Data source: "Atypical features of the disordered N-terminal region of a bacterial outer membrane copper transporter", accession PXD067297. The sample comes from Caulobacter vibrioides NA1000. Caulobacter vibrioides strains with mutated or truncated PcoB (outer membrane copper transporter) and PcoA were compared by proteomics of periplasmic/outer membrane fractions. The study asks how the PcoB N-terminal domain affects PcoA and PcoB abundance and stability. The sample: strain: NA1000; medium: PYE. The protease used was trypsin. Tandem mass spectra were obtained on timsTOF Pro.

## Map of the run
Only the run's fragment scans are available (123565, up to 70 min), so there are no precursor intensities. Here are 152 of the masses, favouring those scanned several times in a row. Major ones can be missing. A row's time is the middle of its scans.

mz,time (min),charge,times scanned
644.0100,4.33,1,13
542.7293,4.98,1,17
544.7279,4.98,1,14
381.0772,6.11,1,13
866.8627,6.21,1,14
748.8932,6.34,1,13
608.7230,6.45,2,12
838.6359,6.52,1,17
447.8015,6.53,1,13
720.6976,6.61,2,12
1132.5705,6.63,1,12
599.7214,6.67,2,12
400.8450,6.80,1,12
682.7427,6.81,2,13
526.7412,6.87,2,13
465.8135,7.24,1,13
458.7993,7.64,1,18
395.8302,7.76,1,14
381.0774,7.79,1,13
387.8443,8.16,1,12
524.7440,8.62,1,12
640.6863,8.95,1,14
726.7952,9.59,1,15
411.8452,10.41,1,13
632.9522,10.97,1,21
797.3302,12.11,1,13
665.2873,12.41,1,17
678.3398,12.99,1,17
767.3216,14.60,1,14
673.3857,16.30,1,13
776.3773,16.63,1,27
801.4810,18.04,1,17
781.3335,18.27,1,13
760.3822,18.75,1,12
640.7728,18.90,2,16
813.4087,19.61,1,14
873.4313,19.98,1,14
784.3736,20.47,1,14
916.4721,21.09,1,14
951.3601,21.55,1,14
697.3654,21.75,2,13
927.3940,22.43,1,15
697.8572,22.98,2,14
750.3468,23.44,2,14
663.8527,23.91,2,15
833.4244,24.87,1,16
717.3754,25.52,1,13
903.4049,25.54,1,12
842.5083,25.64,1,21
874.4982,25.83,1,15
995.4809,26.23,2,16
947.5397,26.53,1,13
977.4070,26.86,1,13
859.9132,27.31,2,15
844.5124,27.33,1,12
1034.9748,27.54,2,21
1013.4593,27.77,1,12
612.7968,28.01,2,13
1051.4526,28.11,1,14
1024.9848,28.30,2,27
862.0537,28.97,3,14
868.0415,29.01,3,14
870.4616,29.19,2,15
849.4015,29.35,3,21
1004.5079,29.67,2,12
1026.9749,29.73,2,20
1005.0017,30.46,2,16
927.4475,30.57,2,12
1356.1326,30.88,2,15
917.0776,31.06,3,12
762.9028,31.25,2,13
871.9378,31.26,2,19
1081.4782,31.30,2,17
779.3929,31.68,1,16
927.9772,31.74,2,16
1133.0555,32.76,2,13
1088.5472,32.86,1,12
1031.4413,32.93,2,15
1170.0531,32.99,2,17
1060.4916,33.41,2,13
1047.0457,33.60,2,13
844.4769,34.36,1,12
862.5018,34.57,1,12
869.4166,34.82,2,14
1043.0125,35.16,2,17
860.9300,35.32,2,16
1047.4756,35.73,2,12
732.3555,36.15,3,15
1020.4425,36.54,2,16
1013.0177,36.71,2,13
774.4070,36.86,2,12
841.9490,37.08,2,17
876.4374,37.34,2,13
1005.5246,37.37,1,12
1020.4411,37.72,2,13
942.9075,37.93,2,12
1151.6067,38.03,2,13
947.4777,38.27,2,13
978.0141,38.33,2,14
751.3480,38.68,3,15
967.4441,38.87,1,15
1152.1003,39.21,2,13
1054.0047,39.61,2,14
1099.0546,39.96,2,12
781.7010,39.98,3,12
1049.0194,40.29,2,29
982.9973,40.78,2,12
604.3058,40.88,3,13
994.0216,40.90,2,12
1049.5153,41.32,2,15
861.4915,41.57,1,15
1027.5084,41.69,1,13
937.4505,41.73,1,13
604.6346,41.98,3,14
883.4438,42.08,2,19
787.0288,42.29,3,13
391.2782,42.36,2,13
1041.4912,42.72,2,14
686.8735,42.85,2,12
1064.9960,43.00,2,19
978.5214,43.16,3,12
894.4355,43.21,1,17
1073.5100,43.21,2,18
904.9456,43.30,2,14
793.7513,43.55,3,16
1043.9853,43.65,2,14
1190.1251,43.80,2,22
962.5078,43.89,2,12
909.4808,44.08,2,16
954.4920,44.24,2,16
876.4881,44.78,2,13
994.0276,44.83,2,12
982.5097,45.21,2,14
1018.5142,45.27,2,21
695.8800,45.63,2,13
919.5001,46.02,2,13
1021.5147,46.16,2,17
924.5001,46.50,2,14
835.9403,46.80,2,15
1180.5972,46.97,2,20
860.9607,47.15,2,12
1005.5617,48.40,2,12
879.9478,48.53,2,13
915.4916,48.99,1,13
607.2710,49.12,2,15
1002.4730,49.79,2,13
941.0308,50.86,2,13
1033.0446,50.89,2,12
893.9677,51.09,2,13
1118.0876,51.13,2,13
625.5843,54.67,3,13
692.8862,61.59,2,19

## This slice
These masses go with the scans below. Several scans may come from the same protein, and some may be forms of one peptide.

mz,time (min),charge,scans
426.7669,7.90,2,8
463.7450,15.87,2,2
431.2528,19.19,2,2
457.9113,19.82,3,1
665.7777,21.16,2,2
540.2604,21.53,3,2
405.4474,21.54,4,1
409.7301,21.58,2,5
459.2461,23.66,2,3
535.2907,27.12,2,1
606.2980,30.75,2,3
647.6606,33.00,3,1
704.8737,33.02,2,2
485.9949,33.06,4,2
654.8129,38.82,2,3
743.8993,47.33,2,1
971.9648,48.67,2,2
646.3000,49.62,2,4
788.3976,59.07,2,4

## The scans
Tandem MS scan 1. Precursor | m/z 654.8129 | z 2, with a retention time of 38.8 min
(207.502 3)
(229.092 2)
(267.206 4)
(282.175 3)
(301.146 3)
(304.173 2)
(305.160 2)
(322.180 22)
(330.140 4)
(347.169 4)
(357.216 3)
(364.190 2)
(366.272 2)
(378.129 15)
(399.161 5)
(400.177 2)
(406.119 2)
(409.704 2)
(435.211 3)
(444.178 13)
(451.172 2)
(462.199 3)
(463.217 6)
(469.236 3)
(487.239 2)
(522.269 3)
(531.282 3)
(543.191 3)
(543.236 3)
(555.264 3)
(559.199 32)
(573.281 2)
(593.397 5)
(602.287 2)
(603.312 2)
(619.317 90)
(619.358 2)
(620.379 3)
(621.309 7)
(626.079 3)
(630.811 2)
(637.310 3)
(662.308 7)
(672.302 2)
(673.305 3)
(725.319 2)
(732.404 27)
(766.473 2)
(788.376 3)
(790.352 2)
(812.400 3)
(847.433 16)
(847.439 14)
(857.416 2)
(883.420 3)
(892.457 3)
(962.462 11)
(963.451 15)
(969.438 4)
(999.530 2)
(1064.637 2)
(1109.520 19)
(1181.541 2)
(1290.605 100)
Best match: QAFDDLPAEFR - 0.99
Source protein: Acetylglutamate kinase (CCNA_03597, A0A0H3CCM0)
Peak labels: 305.160: y2-NH3 | 330.140: b3-NH3 | 347.169: b3 | 378.129: internal FDD | 462.199: b4 | 522.269: y4 | 555.264: y9(2+) | 602.287: y5-NH3 | 619.317: y5 | 672.302: b6-H2O | 732.404: y6 | 847.433: y7 | 962.462: y8 | 969.438: b9-H2O | 1109.520: y9

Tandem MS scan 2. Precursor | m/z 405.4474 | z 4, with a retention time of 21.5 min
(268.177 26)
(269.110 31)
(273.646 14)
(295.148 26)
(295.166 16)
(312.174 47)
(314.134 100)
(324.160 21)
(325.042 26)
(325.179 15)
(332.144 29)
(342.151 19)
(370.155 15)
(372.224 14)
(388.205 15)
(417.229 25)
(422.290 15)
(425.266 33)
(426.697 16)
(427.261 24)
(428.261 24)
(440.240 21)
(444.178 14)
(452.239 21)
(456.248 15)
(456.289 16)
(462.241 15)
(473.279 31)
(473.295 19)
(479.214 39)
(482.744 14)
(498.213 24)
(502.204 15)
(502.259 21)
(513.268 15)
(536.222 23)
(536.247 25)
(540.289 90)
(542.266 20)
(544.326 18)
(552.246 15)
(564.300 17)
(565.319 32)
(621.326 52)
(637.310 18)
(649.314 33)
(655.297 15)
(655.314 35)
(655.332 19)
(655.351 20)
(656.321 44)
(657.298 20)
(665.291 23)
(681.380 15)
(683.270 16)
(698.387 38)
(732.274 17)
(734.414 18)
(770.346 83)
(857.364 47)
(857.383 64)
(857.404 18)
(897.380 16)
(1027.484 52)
Best match: IGHHFGLSDDDIHR - 0.99
Source protein: Acetylglutamate kinase (CCNA_03597, A0A0H3CCM0)
Peak labels: 295.148: y2-NH3 | 312.174: y2 | 324.160: y8(3+) | 425.266: y3 | 479.214: internal GHHF | 482.744: b9(2+) | 540.289: y4 | 621.326: a6 | 637.310: y5-H2O | 649.314: b6 | 655.314: y5 | 770.346: y6 | 857.383: y7 | 1027.484: y9

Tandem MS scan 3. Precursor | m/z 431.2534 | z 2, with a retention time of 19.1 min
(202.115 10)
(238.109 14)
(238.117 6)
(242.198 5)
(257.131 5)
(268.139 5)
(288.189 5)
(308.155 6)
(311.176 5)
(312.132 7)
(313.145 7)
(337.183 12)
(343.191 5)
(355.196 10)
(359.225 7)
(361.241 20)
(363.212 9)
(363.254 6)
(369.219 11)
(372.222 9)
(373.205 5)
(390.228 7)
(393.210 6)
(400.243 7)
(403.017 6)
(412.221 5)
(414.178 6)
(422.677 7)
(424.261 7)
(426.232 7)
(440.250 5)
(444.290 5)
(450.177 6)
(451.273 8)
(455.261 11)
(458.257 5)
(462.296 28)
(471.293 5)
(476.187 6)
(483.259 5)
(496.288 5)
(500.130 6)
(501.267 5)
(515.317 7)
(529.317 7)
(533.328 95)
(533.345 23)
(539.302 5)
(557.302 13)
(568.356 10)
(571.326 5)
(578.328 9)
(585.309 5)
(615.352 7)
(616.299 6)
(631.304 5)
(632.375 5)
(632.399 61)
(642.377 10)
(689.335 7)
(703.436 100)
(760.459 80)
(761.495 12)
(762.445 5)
Best match: TGAVATTLK - 0.99
Source protein: Two-component response regulator (CCNA_02845, A0A0H3CD88)
Peak labels: 202.115: a3 | 311.176: b4-H2O | 361.241: y3 | 372.222: y8-NH3(2+) | 462.296: y4 | 483.259: b6-H2O | 501.267: b6 | 515.317: y5-H2O | 533.328: y5 | 632.399: y6 | 703.436: y7 | 760.459: y8

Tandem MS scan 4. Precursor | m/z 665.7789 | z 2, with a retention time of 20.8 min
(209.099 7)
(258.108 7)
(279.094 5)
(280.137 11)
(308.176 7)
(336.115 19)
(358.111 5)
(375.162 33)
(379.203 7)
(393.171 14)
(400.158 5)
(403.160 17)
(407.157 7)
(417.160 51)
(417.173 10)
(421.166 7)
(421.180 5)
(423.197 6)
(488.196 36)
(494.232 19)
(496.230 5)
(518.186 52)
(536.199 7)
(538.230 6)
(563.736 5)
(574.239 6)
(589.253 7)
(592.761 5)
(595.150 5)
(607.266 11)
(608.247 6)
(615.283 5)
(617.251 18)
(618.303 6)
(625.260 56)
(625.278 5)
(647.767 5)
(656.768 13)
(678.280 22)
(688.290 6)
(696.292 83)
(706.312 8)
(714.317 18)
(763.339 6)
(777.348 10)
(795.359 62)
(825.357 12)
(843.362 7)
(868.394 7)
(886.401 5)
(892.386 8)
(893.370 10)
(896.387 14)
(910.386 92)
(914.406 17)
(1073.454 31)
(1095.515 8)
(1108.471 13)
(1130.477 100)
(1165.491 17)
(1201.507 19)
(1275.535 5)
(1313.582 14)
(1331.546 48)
Best match: EAGYDVAHAPDGE - 0.99
Source protein: Two-component response regulator (CCNA_02845, A0A0H3CD88)
Peak labels: 258.108: b3 | 280.137: internal AHA | 403.160: b4-H2O | 407.157: internal AGYD | 417.160: y4 | 421.166: b4 | 421.180: internal HAPD | 423.197: internal DVAH | 488.196: y5 | 518.186: b5-H2O | 536.199: b5 | 563.736: b11(2+) | 617.251: b6-H2O | 625.260: y6 | 656.768: precursor-H2O(2+) | 678.280: y7-H2O | 688.290: b7-H2O | 696.292: y7 | 706.312: b7 | 777.348: y8-H2O | 795.359: y8 | 825.357: b8-H2O | 843.362: b8 | 886.401: a9 | 892.386: y9-H2O | 896.387: b9-H2O | 910.386: y9 | 914.406: b9 | 1073.454: y10 | 1108.471: b11-H2O | 1130.477: y11 | 1165.491: b12-H2O | 1201.507: y12

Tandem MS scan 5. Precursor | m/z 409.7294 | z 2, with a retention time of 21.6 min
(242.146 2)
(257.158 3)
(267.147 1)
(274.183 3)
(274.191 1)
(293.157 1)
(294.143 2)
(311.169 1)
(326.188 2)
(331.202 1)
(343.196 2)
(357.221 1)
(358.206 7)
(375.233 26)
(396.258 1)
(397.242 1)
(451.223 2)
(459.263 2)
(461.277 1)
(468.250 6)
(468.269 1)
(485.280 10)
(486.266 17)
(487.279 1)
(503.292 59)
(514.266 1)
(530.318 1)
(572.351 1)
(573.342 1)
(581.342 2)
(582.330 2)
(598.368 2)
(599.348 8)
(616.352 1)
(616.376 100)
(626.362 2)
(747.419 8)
Best match: AMLQTVR - 0.99
Source protein: Two-component response regulator (CCNA_02845, A0A0H3CD88)
Peak labels: 257.158: y2-NH3 | 274.191: y2 | 343.196: internal LQT | 357.221: y3-H2O | 358.206: y3-NH3 | 375.233: y3 | 485.280: y4-H2O | 486.266: y4-NH3 | 503.292: y4 | 598.368: y5-H2O | 599.348: y5-NH3 | 616.376: y5 | 747.419: y6

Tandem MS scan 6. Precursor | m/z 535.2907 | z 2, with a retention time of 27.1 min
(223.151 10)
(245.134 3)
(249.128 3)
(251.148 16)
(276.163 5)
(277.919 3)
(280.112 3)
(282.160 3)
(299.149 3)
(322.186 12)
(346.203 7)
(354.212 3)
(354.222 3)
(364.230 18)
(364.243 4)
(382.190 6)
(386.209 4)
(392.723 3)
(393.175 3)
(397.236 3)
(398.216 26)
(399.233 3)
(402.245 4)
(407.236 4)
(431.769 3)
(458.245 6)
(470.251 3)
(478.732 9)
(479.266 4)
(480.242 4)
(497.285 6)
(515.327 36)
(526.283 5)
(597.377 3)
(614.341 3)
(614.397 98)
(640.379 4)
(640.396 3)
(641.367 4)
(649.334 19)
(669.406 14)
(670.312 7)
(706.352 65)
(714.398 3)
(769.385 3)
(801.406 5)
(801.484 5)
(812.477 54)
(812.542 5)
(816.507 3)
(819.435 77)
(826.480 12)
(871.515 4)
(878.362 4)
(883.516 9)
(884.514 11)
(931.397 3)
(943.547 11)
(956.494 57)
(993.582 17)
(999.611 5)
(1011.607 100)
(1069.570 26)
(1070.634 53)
Best match: IHLGPTEFR - 0.98
Source protein: Phosphate regulon transcriptional regulatory protein PhoB (phoB, A0A0H3C4Z4)
Peak labels: 223.151: a2 | 251.148: b2 | 322.186: y2 | 364.230: b3 | 526.283: precursor-H2O(2+) | 649.334: y5 | 706.352: y6 | 819.435: y7 | 956.494: y8

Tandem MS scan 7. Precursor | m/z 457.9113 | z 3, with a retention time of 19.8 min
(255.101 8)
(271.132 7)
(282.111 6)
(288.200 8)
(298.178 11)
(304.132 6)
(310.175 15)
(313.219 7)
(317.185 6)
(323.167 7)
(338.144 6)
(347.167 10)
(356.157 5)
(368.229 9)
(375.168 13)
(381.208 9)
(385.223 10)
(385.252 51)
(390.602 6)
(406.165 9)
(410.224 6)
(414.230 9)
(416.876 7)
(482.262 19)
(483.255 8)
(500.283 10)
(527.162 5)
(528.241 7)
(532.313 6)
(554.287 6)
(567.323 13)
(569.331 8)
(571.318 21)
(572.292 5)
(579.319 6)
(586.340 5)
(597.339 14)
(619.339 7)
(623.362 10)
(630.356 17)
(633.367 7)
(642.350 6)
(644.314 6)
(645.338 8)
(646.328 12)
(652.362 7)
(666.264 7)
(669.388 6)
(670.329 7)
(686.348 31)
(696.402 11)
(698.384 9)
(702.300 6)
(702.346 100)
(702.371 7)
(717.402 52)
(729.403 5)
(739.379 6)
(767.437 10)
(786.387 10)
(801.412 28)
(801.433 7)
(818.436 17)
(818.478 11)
Best match: KALNGTTDADPIR - 0.99
Source protein: Phosphate regulon transcriptional regulatory protein PhoB (phoB, A0A0H3C4Z4)
Peak labels: 288.200: y2 | 313.219: b3 | 368.229: y3-NH3 | 385.252: y3 | 483.255: y4-NH3 | 500.283: y4 | 554.287: y5-NH3 | 567.323: b6-H2O | 571.318: y5 | 686.348: y6 | 801.412: b8

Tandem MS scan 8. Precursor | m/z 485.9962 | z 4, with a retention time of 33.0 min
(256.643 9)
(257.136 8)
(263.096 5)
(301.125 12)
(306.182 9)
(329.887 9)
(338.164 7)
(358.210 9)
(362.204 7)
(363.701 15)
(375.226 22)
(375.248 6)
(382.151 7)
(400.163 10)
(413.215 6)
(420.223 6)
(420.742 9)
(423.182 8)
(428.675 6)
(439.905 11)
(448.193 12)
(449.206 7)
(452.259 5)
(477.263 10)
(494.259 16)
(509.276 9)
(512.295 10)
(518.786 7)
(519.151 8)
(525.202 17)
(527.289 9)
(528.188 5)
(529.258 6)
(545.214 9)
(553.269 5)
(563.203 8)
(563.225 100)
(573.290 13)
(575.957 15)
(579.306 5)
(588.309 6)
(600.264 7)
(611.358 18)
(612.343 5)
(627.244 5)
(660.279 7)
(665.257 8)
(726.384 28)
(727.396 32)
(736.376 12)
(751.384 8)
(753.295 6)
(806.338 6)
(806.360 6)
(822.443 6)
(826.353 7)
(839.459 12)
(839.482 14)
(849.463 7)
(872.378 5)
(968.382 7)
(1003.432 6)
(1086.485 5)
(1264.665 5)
Best match: YHFDPQTNVIDVHISR - 0.99
Source protein: Two-component response regulator (CCNA_02845, A0A0H3CD88)
Peak labels: 301.125: b2 | 306.182: y5(2+) | 358.210: y3-NH3 | 363.701: y6(2+) | 400.163: internal HFD | 448.193: b3 | 512.295: y4 | 545.214: b4-H2O | 563.225: b4 | 611.358: y5 | 660.279: b5 | 726.384: y6 | 822.443: y7-NH3 | 839.482: y7 | 1003.432: b8 | 1264.665: y11-NH3

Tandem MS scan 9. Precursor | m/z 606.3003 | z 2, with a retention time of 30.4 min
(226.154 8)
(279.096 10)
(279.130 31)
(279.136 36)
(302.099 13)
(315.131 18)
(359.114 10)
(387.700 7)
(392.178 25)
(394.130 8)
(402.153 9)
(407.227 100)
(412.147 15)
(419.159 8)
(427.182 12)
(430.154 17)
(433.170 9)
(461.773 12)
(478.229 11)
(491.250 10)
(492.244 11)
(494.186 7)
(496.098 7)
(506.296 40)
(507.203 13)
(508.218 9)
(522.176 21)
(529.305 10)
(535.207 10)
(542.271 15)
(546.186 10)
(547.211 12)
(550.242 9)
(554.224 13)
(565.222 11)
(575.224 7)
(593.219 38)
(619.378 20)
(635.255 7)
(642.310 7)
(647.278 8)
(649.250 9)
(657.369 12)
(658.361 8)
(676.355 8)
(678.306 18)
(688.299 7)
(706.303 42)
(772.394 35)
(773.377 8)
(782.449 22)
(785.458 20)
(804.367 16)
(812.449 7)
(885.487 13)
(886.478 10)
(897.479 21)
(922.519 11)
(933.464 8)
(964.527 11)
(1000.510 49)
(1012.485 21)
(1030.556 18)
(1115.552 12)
Best match: AGADDYLVKPY - 0.99
Source protein: Two-component response regulator (CCNA_02845, A0A0H3CD88)
Peak labels: 226.154: internal KP | 279.096: internal DY | 279.136: y2 | 302.099: internal ADD | 315.131: b4 | 392.178: internal DYL | 407.227: y3 | 412.147: b5-H2O | 430.154: b5 | 491.250: internal DYLV | 506.296: y4 | 542.271: y9(2+) | 565.222: a6 | 593.219: b6 | 619.378: y5 | 678.306: a7 | 688.299: b7-H2O | 706.303: b7 | 782.449: y6 | 897.479: y7 | 933.464: b9 | 1012.485: y8

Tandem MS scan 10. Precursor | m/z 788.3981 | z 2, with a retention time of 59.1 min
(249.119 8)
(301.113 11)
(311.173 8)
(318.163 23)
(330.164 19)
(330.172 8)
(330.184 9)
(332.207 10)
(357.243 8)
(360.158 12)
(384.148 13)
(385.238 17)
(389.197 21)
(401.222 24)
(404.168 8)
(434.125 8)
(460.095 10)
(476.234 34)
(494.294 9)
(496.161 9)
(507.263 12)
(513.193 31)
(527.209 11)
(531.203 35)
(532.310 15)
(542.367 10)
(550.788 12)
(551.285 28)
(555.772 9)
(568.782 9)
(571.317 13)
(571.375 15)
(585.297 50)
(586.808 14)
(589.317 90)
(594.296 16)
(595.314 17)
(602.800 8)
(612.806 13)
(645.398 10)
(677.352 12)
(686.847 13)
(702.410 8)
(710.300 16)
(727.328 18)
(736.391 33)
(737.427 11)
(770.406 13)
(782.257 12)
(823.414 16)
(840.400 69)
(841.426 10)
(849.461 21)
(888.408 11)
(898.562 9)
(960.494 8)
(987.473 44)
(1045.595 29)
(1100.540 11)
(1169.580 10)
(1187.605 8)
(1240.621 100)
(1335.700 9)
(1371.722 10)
Best match: EGDQTPVLFLSALGE - 0.99
Source protein: Two-component response regulator (CCNA_02845, A0A0H3CD88)
Peak labels: 301.113: internal GDQ | 318.163: y3 | 389.197: y4 | 476.234: y5 | 513.193: b5-H2O | 531.203: b5 | 571.317: y6-H2O | 589.317: y6 | 710.300: b7-NH3 | 727.328: b7 | 736.391: y7 | 840.400: b8 | 849.461: y8 | 987.473: b9 | 1045.595: y10 | 1169.580: b11-H2O | 1187.605: b11 | 1240.621: b12-H2O | 1371.722: b13

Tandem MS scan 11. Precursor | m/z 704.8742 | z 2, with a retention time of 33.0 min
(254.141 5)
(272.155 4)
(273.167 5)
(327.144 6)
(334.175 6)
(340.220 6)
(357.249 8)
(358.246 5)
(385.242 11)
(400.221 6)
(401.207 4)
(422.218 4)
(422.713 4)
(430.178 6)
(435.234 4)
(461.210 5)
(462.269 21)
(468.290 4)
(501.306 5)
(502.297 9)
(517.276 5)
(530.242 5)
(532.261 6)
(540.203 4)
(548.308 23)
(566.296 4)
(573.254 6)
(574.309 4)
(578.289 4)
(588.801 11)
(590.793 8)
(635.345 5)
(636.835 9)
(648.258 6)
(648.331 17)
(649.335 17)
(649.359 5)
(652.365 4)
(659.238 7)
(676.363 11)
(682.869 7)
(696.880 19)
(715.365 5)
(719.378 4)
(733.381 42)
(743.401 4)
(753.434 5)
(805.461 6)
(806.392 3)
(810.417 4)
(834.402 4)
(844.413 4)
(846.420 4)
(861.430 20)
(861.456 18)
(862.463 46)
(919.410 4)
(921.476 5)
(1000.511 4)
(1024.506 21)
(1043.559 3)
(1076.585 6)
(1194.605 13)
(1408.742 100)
Best match: LTGLYQGVDLSSR - 0.99
Source protein: Acetylglutamate kinase (CCNA_03597, A0A0H3CCM0)
Peak labels: 272.155: b3 | 334.175: internal GLY | 357.249: a4 | 385.242: b4 | 422.218: y8-H2O(2+) | 422.713: y8-NH3(2+) | 462.269: y4 | 548.308: b5 | 588.801: y11-H2O(2+) | 648.331: y12(2+) | 676.363: b6 | 715.365: b7-H2O | 733.381: b7 | 844.413: y8-NH3 | 861.430: y8 | 1024.506: y9 | 1043.559: b10-NH3 | 1194.605: y11 | 1408.742: precursor

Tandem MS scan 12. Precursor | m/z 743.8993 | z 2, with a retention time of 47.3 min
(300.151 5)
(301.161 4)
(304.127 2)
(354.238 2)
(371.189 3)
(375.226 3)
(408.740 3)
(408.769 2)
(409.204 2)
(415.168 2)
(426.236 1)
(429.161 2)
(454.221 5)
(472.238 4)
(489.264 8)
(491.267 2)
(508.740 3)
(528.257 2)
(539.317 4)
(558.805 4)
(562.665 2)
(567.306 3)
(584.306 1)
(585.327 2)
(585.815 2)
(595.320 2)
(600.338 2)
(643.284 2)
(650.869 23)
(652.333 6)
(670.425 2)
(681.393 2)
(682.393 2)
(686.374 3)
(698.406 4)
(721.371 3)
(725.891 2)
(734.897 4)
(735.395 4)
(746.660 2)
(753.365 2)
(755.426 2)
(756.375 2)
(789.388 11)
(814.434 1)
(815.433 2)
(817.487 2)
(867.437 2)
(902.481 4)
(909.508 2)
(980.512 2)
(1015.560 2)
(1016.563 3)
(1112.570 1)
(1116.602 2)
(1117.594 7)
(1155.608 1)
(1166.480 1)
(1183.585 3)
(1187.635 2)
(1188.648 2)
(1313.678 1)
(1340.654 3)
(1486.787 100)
Best match: DALATLLHYNLDK - 0.99
Source protein: Phosphate regulon transcriptional regulatory protein PhoB (phoB, A0A0H3C4Z4)
Peak labels: 300.151: b3 | 371.189: b4 | 375.226: y3 | 454.221: b5-H2O | 472.238: b5 | 489.264: y4 | 528.257: internal LHYN | 558.805: y9(2+) | 567.306: b6-H2O | 585.327: b6 | 585.815: y10-NH3(2+) | 650.869: y11(2+) | 652.333: y5 | 686.374: y12(2+) | 698.406: b7 | 734.897: precursor-H2O(2+) | 735.395: precursor-NH3(2+) | 789.388: y6 | 902.481: y7 | 980.512: b9-H2O | 1015.560: y8 | 1016.563: y8 M+1 | 1112.570: b10 | 1116.602: y9 | 1187.635: y10 | 1486.787: precursor

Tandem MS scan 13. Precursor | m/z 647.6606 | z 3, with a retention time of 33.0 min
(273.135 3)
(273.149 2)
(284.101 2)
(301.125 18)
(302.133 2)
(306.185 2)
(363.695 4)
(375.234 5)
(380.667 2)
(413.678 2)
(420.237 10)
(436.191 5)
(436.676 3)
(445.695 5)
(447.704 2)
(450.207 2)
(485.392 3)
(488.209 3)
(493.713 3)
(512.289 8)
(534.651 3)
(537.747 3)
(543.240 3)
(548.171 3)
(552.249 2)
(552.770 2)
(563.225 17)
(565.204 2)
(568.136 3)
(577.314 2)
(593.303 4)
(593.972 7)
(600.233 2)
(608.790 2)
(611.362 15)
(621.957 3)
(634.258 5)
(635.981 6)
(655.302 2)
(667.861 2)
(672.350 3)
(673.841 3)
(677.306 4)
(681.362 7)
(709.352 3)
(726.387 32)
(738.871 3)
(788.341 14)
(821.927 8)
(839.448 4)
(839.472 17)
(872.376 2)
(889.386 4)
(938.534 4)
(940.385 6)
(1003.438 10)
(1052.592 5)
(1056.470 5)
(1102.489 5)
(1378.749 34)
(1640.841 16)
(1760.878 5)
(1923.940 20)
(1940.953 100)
The same neutral mass as scan 8, in a different charge state and at about the same time. Recurring here: scan 8's b4, b8, y4, y5, y5(2+), y6, y6(2+) and y7.
Best match: YHFDPQTNVIDVHISR - 0.99
Source protein: Two-component response regulator (CCNA_02845, A0A0H3CD88)
Peak labels: 273.135: a2 | 301.125: b2 | 306.185: y5(2+) | 363.695: y6(2+) | 375.234: y3 | 420.237: y7(2+) | 436.191: b7-H2O(2+) | 436.676: b7-NH3(2+) | 493.713: b8-NH3(2+) | 512.289: y4 | 543.240: b9-NH3(2+) | 563.225: b4 | 577.314: y10(2+) | 593.303: y15(3+) | 611.362: y5 | 681.362: y12-NH3(2+) | 709.352: y6-NH3 | 726.387: y6 | 738.871: y13-NH3(2+) | 788.341: b6 | 839.472: y7 | 889.386: b7 | 938.534: y8 | 1003.438: b8 | 1052.592: y9 | 1102.489: b9 | 1378.749: y12 | 1640.841: y14 | 1760.878: y15-NH3 | 1940.953: precursor

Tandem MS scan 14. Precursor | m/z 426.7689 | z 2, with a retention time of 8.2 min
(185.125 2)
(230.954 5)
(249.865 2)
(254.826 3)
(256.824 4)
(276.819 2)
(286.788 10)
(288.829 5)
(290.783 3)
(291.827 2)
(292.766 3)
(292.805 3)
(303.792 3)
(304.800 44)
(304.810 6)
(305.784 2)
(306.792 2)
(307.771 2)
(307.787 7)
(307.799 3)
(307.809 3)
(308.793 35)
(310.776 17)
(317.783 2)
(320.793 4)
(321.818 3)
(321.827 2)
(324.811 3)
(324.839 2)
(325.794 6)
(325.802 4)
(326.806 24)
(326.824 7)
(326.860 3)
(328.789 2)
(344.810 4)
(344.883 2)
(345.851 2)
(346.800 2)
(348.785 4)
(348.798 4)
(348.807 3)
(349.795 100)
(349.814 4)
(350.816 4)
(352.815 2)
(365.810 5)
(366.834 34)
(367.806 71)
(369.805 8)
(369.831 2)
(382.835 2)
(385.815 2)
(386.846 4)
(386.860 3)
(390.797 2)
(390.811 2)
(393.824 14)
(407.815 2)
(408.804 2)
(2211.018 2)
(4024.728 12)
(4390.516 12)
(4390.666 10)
Best match: no confident match

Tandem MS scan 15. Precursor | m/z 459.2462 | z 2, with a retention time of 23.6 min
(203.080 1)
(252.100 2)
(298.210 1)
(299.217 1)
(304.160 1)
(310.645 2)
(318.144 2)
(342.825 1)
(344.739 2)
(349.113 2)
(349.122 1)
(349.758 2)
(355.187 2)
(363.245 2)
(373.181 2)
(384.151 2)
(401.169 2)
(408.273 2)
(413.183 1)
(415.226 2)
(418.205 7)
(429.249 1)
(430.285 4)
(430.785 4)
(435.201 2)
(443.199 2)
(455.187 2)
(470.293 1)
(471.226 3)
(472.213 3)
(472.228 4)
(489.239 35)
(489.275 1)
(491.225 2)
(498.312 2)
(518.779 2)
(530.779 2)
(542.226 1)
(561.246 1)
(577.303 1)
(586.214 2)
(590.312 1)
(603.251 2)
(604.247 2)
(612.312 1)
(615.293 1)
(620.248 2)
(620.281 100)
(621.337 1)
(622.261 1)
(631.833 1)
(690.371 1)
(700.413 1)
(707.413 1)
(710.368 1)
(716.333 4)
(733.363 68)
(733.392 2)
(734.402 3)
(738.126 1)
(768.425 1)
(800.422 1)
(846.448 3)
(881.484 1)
Best match: ALIMANER - 0.99
Source protein: Phosphate regulon transcriptional regulatory protein PhoB (phoB, A0A0H3C4Z4)
Peak labels: 298.210: b3 | 304.160: y2 | 310.645: y5(2+) | 418.205: y3 | 429.249: b4 | 471.226: y4-H2O | 472.213: y4-NH3 | 489.239: y4 | 603.251: y5-NH3 | 620.281: y5 | 716.333: y6-NH3 | 733.363: y6 | 846.448: y7

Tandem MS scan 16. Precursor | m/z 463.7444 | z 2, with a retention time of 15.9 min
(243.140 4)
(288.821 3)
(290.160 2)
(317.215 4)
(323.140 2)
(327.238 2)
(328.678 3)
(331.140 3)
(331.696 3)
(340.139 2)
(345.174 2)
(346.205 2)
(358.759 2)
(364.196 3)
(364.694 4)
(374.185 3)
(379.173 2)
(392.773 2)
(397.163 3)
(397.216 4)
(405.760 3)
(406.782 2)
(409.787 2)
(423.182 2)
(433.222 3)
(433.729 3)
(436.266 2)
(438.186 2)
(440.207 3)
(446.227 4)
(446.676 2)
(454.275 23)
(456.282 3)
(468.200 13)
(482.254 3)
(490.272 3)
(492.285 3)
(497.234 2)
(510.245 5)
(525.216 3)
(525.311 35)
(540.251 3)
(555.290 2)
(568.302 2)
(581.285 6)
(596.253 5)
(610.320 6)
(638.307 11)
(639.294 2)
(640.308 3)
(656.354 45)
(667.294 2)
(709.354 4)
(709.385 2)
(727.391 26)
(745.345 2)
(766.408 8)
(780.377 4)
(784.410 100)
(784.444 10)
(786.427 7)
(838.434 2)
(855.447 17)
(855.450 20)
Best match: AAGAMAHGLK - 0.99
Source protein: Two-component response regulator (CCNA_02845, A0A0H3CD88)
Peak labels: 317.215: y3 | 328.678: y6(2+) | 331.140: internal AGAM | 364.196: y7(2+) | 397.163: internal MAHG | 436.266: y4-H2O | 454.275: y4 | 525.311: y5 | 656.354: y6 | 667.294: b8 | 727.391: y7 | 780.377: b9 | 784.410: y8 | 838.434: y9-NH3 | 855.450: y9

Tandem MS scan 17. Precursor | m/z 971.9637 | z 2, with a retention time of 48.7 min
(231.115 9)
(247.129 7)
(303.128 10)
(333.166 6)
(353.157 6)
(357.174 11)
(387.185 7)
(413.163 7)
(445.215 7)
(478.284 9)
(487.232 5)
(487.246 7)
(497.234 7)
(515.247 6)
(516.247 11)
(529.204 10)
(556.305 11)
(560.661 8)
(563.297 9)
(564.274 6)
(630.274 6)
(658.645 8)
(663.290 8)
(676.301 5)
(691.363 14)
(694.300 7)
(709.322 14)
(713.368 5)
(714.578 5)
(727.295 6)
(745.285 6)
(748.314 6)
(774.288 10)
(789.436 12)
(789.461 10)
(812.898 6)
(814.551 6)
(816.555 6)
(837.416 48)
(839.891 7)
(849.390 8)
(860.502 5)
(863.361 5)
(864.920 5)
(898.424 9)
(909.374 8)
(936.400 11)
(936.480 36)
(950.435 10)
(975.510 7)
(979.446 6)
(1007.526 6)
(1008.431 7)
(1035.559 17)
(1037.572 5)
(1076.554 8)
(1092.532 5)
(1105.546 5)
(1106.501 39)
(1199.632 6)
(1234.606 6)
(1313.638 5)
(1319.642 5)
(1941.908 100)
Best match: GLDTGADDYVVKPFSMVE - 0.99
Source protein: Phosphate regulon transcriptional regulatory protein PhoB (phoB, A0A0H3C4Z4)
Peak labels: 247.129: y2 | 387.185: b4 | 497.234: b6-H2O | 515.247: b6 | 630.274: b7 | 709.322: y6 | 727.295: b8-H2O | 745.285: b8 | 837.416: y7 | 839.891: b16-H2O(2+) | 898.424: b17(2+) | 936.480: y8 | 1035.559: y9 | 1106.501: b11 | 1234.606: b12 | 1313.638: y11

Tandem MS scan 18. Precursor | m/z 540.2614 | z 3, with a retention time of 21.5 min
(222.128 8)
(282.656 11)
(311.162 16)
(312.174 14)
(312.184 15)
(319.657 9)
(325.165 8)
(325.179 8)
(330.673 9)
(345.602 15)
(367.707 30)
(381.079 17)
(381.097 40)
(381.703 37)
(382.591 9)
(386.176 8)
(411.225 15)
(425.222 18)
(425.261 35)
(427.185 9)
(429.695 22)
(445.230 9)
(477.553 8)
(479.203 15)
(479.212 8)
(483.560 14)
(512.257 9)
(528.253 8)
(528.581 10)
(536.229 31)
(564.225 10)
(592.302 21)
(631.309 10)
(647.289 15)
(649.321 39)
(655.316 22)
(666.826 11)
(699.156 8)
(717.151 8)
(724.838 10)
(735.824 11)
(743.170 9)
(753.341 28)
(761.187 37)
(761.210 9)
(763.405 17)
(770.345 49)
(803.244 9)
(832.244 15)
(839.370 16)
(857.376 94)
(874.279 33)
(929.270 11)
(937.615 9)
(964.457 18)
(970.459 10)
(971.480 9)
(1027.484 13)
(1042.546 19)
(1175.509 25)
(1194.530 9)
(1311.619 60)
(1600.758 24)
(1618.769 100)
The same neutral mass as scan 2, at another charge and at about the same time. The peaks in common include scan 2's b6, y2, y3, y5, y6, y7 and y9.
Best match: IGHHFGLSDDDIHR - 0.99
Source protein: Acetylglutamate kinase (CCNA_03597, A0A0H3CCM0)
Peak labels: 312.174: y2 | 325.165: b6(2+) | 381.703: b7(2+) | 425.222: b8(2+) | 425.261: y3 | 445.230: b4 | 479.212: internal GHHF | 483.560: y12(3+) | 592.302: b5 | 631.309: b6-H2O | 649.321: b6 | 655.316: y5 | 724.838: y12(2+) | 753.341: y13(2+) | 770.345: y6 | 839.370: y7-H2O | 857.376: y7 | 964.457: b9 | 970.459: y8 | 1027.484: y9 | 1194.530: b11 | 1311.619: y11 | 1618.769: precursor

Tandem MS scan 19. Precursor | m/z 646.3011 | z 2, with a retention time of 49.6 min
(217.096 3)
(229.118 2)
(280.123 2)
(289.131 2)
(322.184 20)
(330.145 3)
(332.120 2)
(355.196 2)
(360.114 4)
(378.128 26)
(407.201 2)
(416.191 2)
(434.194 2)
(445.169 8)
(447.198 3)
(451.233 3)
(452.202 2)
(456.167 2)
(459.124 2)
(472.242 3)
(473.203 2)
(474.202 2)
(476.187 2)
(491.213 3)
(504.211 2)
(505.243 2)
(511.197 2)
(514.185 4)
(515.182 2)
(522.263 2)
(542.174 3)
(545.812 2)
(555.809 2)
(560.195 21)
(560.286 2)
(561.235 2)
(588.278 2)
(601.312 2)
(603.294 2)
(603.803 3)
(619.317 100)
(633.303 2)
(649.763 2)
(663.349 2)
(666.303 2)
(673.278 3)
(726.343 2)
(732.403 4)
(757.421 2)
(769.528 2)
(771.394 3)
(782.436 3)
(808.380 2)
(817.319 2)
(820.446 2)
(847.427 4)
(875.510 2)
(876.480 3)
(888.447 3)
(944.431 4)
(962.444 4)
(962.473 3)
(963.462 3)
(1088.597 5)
Compared with scan 1, the neutral mass is about 17.02 Da lighter. Shared peaks include that scan's y4, y5, y6, y7 and y8. Shifted by that mass: scan 1's b3 to 330.145, b4 to 445.169.
Best match: [Gln->pyro-Glu]-QAFDDLPAEFR - 0.99
Source protein: Acetylglutamate kinase (CCNA_03597, A0A0H3CCM0)
Peak labels: 229.118: internal DL | 322.184: y2 | 330.145: b3 | 378.128: internal FDD | 434.194: y3-NH3 | 445.169: b4 | 451.233: y3 | 491.213: internal FDDL | 505.243: y4-NH3 | 522.263: y4 | 560.195: b5 | 601.312: y5-H2O | 619.317: y5 | 673.278: b6 | 732.403: y6 | 847.427: y7 | 944.431: y8-H2O | 962.444: y8

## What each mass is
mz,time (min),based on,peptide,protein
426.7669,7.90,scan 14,no label,-
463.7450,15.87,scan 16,AAGAMAHGLK,Two-component response regulator (A0A0H3CD88)
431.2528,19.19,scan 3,TGAVATTLK,Two-component response regulator (A0A0H3CD88)
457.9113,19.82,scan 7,KALNGTTDADPIR,phoB
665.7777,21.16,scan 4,EAGYDVAHAPDGE,Two-component response regulator (A0A0H3CD88)
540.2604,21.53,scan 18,IGHHFGLSDDDIHR,Acetylglutamate kinase (A0A0H3CCM0)
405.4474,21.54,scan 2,IGHHFGLSDDDIHR,Acetylglutamate kinase (A0A0H3CCM0)
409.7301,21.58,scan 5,AMLQTVR,Two-component response regulator (A0A0H3CD88)
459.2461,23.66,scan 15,ALIMANER,phoB
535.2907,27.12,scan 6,IHLGPTEFR,phoB
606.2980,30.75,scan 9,AGADDYLVKPY,Two-component response regulator (A0A0H3CD88)
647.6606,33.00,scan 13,YHFDPQTNVIDVHISR,Two-component response regulator (A0A0H3CD88)
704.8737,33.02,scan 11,LTGLYQGVDLSSR,Acetylglutamate kinase (A0A0H3CCM0)
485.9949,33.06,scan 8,YHFDPQTNVIDVHISR,Two-component response regulator (A0A0H3CD88)
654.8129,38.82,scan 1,QAFDDLPAEFR,Acetylglutamate kinase (A0A0H3CCM0)
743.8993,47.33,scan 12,DALATLLHYNLDK,phoB
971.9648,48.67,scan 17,GLDTGADDYVVKPFSMVE,phoB
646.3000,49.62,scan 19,[Gln->pyro-Glu]-QAFDDLPAEFR,Acetylglutamate kinase (A0A0H3CCM0)
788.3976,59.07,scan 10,EGDQTPVLFLSALGE,Two-component response regulator (A0A0H3CD88)

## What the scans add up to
- Scans 1, 2, 11, 18 and 19: 3 peptides of Acetylglutamate kinase (CCNA_03597, A0A0H3CCM0). These scans cover residues 20-30, 60-72 and 115-128 of its 133 residues.
- Scans 3, 4, 5, 8, 9, 10, 13 and 16: 7 peptides of Two-component response regulator (CCNA_02845, A0A0H3CD88). These scans cover residues 12-34, 69-83, 93-103, 121-129, 182-197 and 209-215 of its 223 residues.
- Scans 6, 7, 12, 15 and 17: 5 peptides of Phosphate regulon transcriptional regulatory protein PhoB (phoB, A0A0H3C4Z4). These scans cover residues 12-24, 38-45, 94-111, 153-161 and 204-216 of its 230 residues.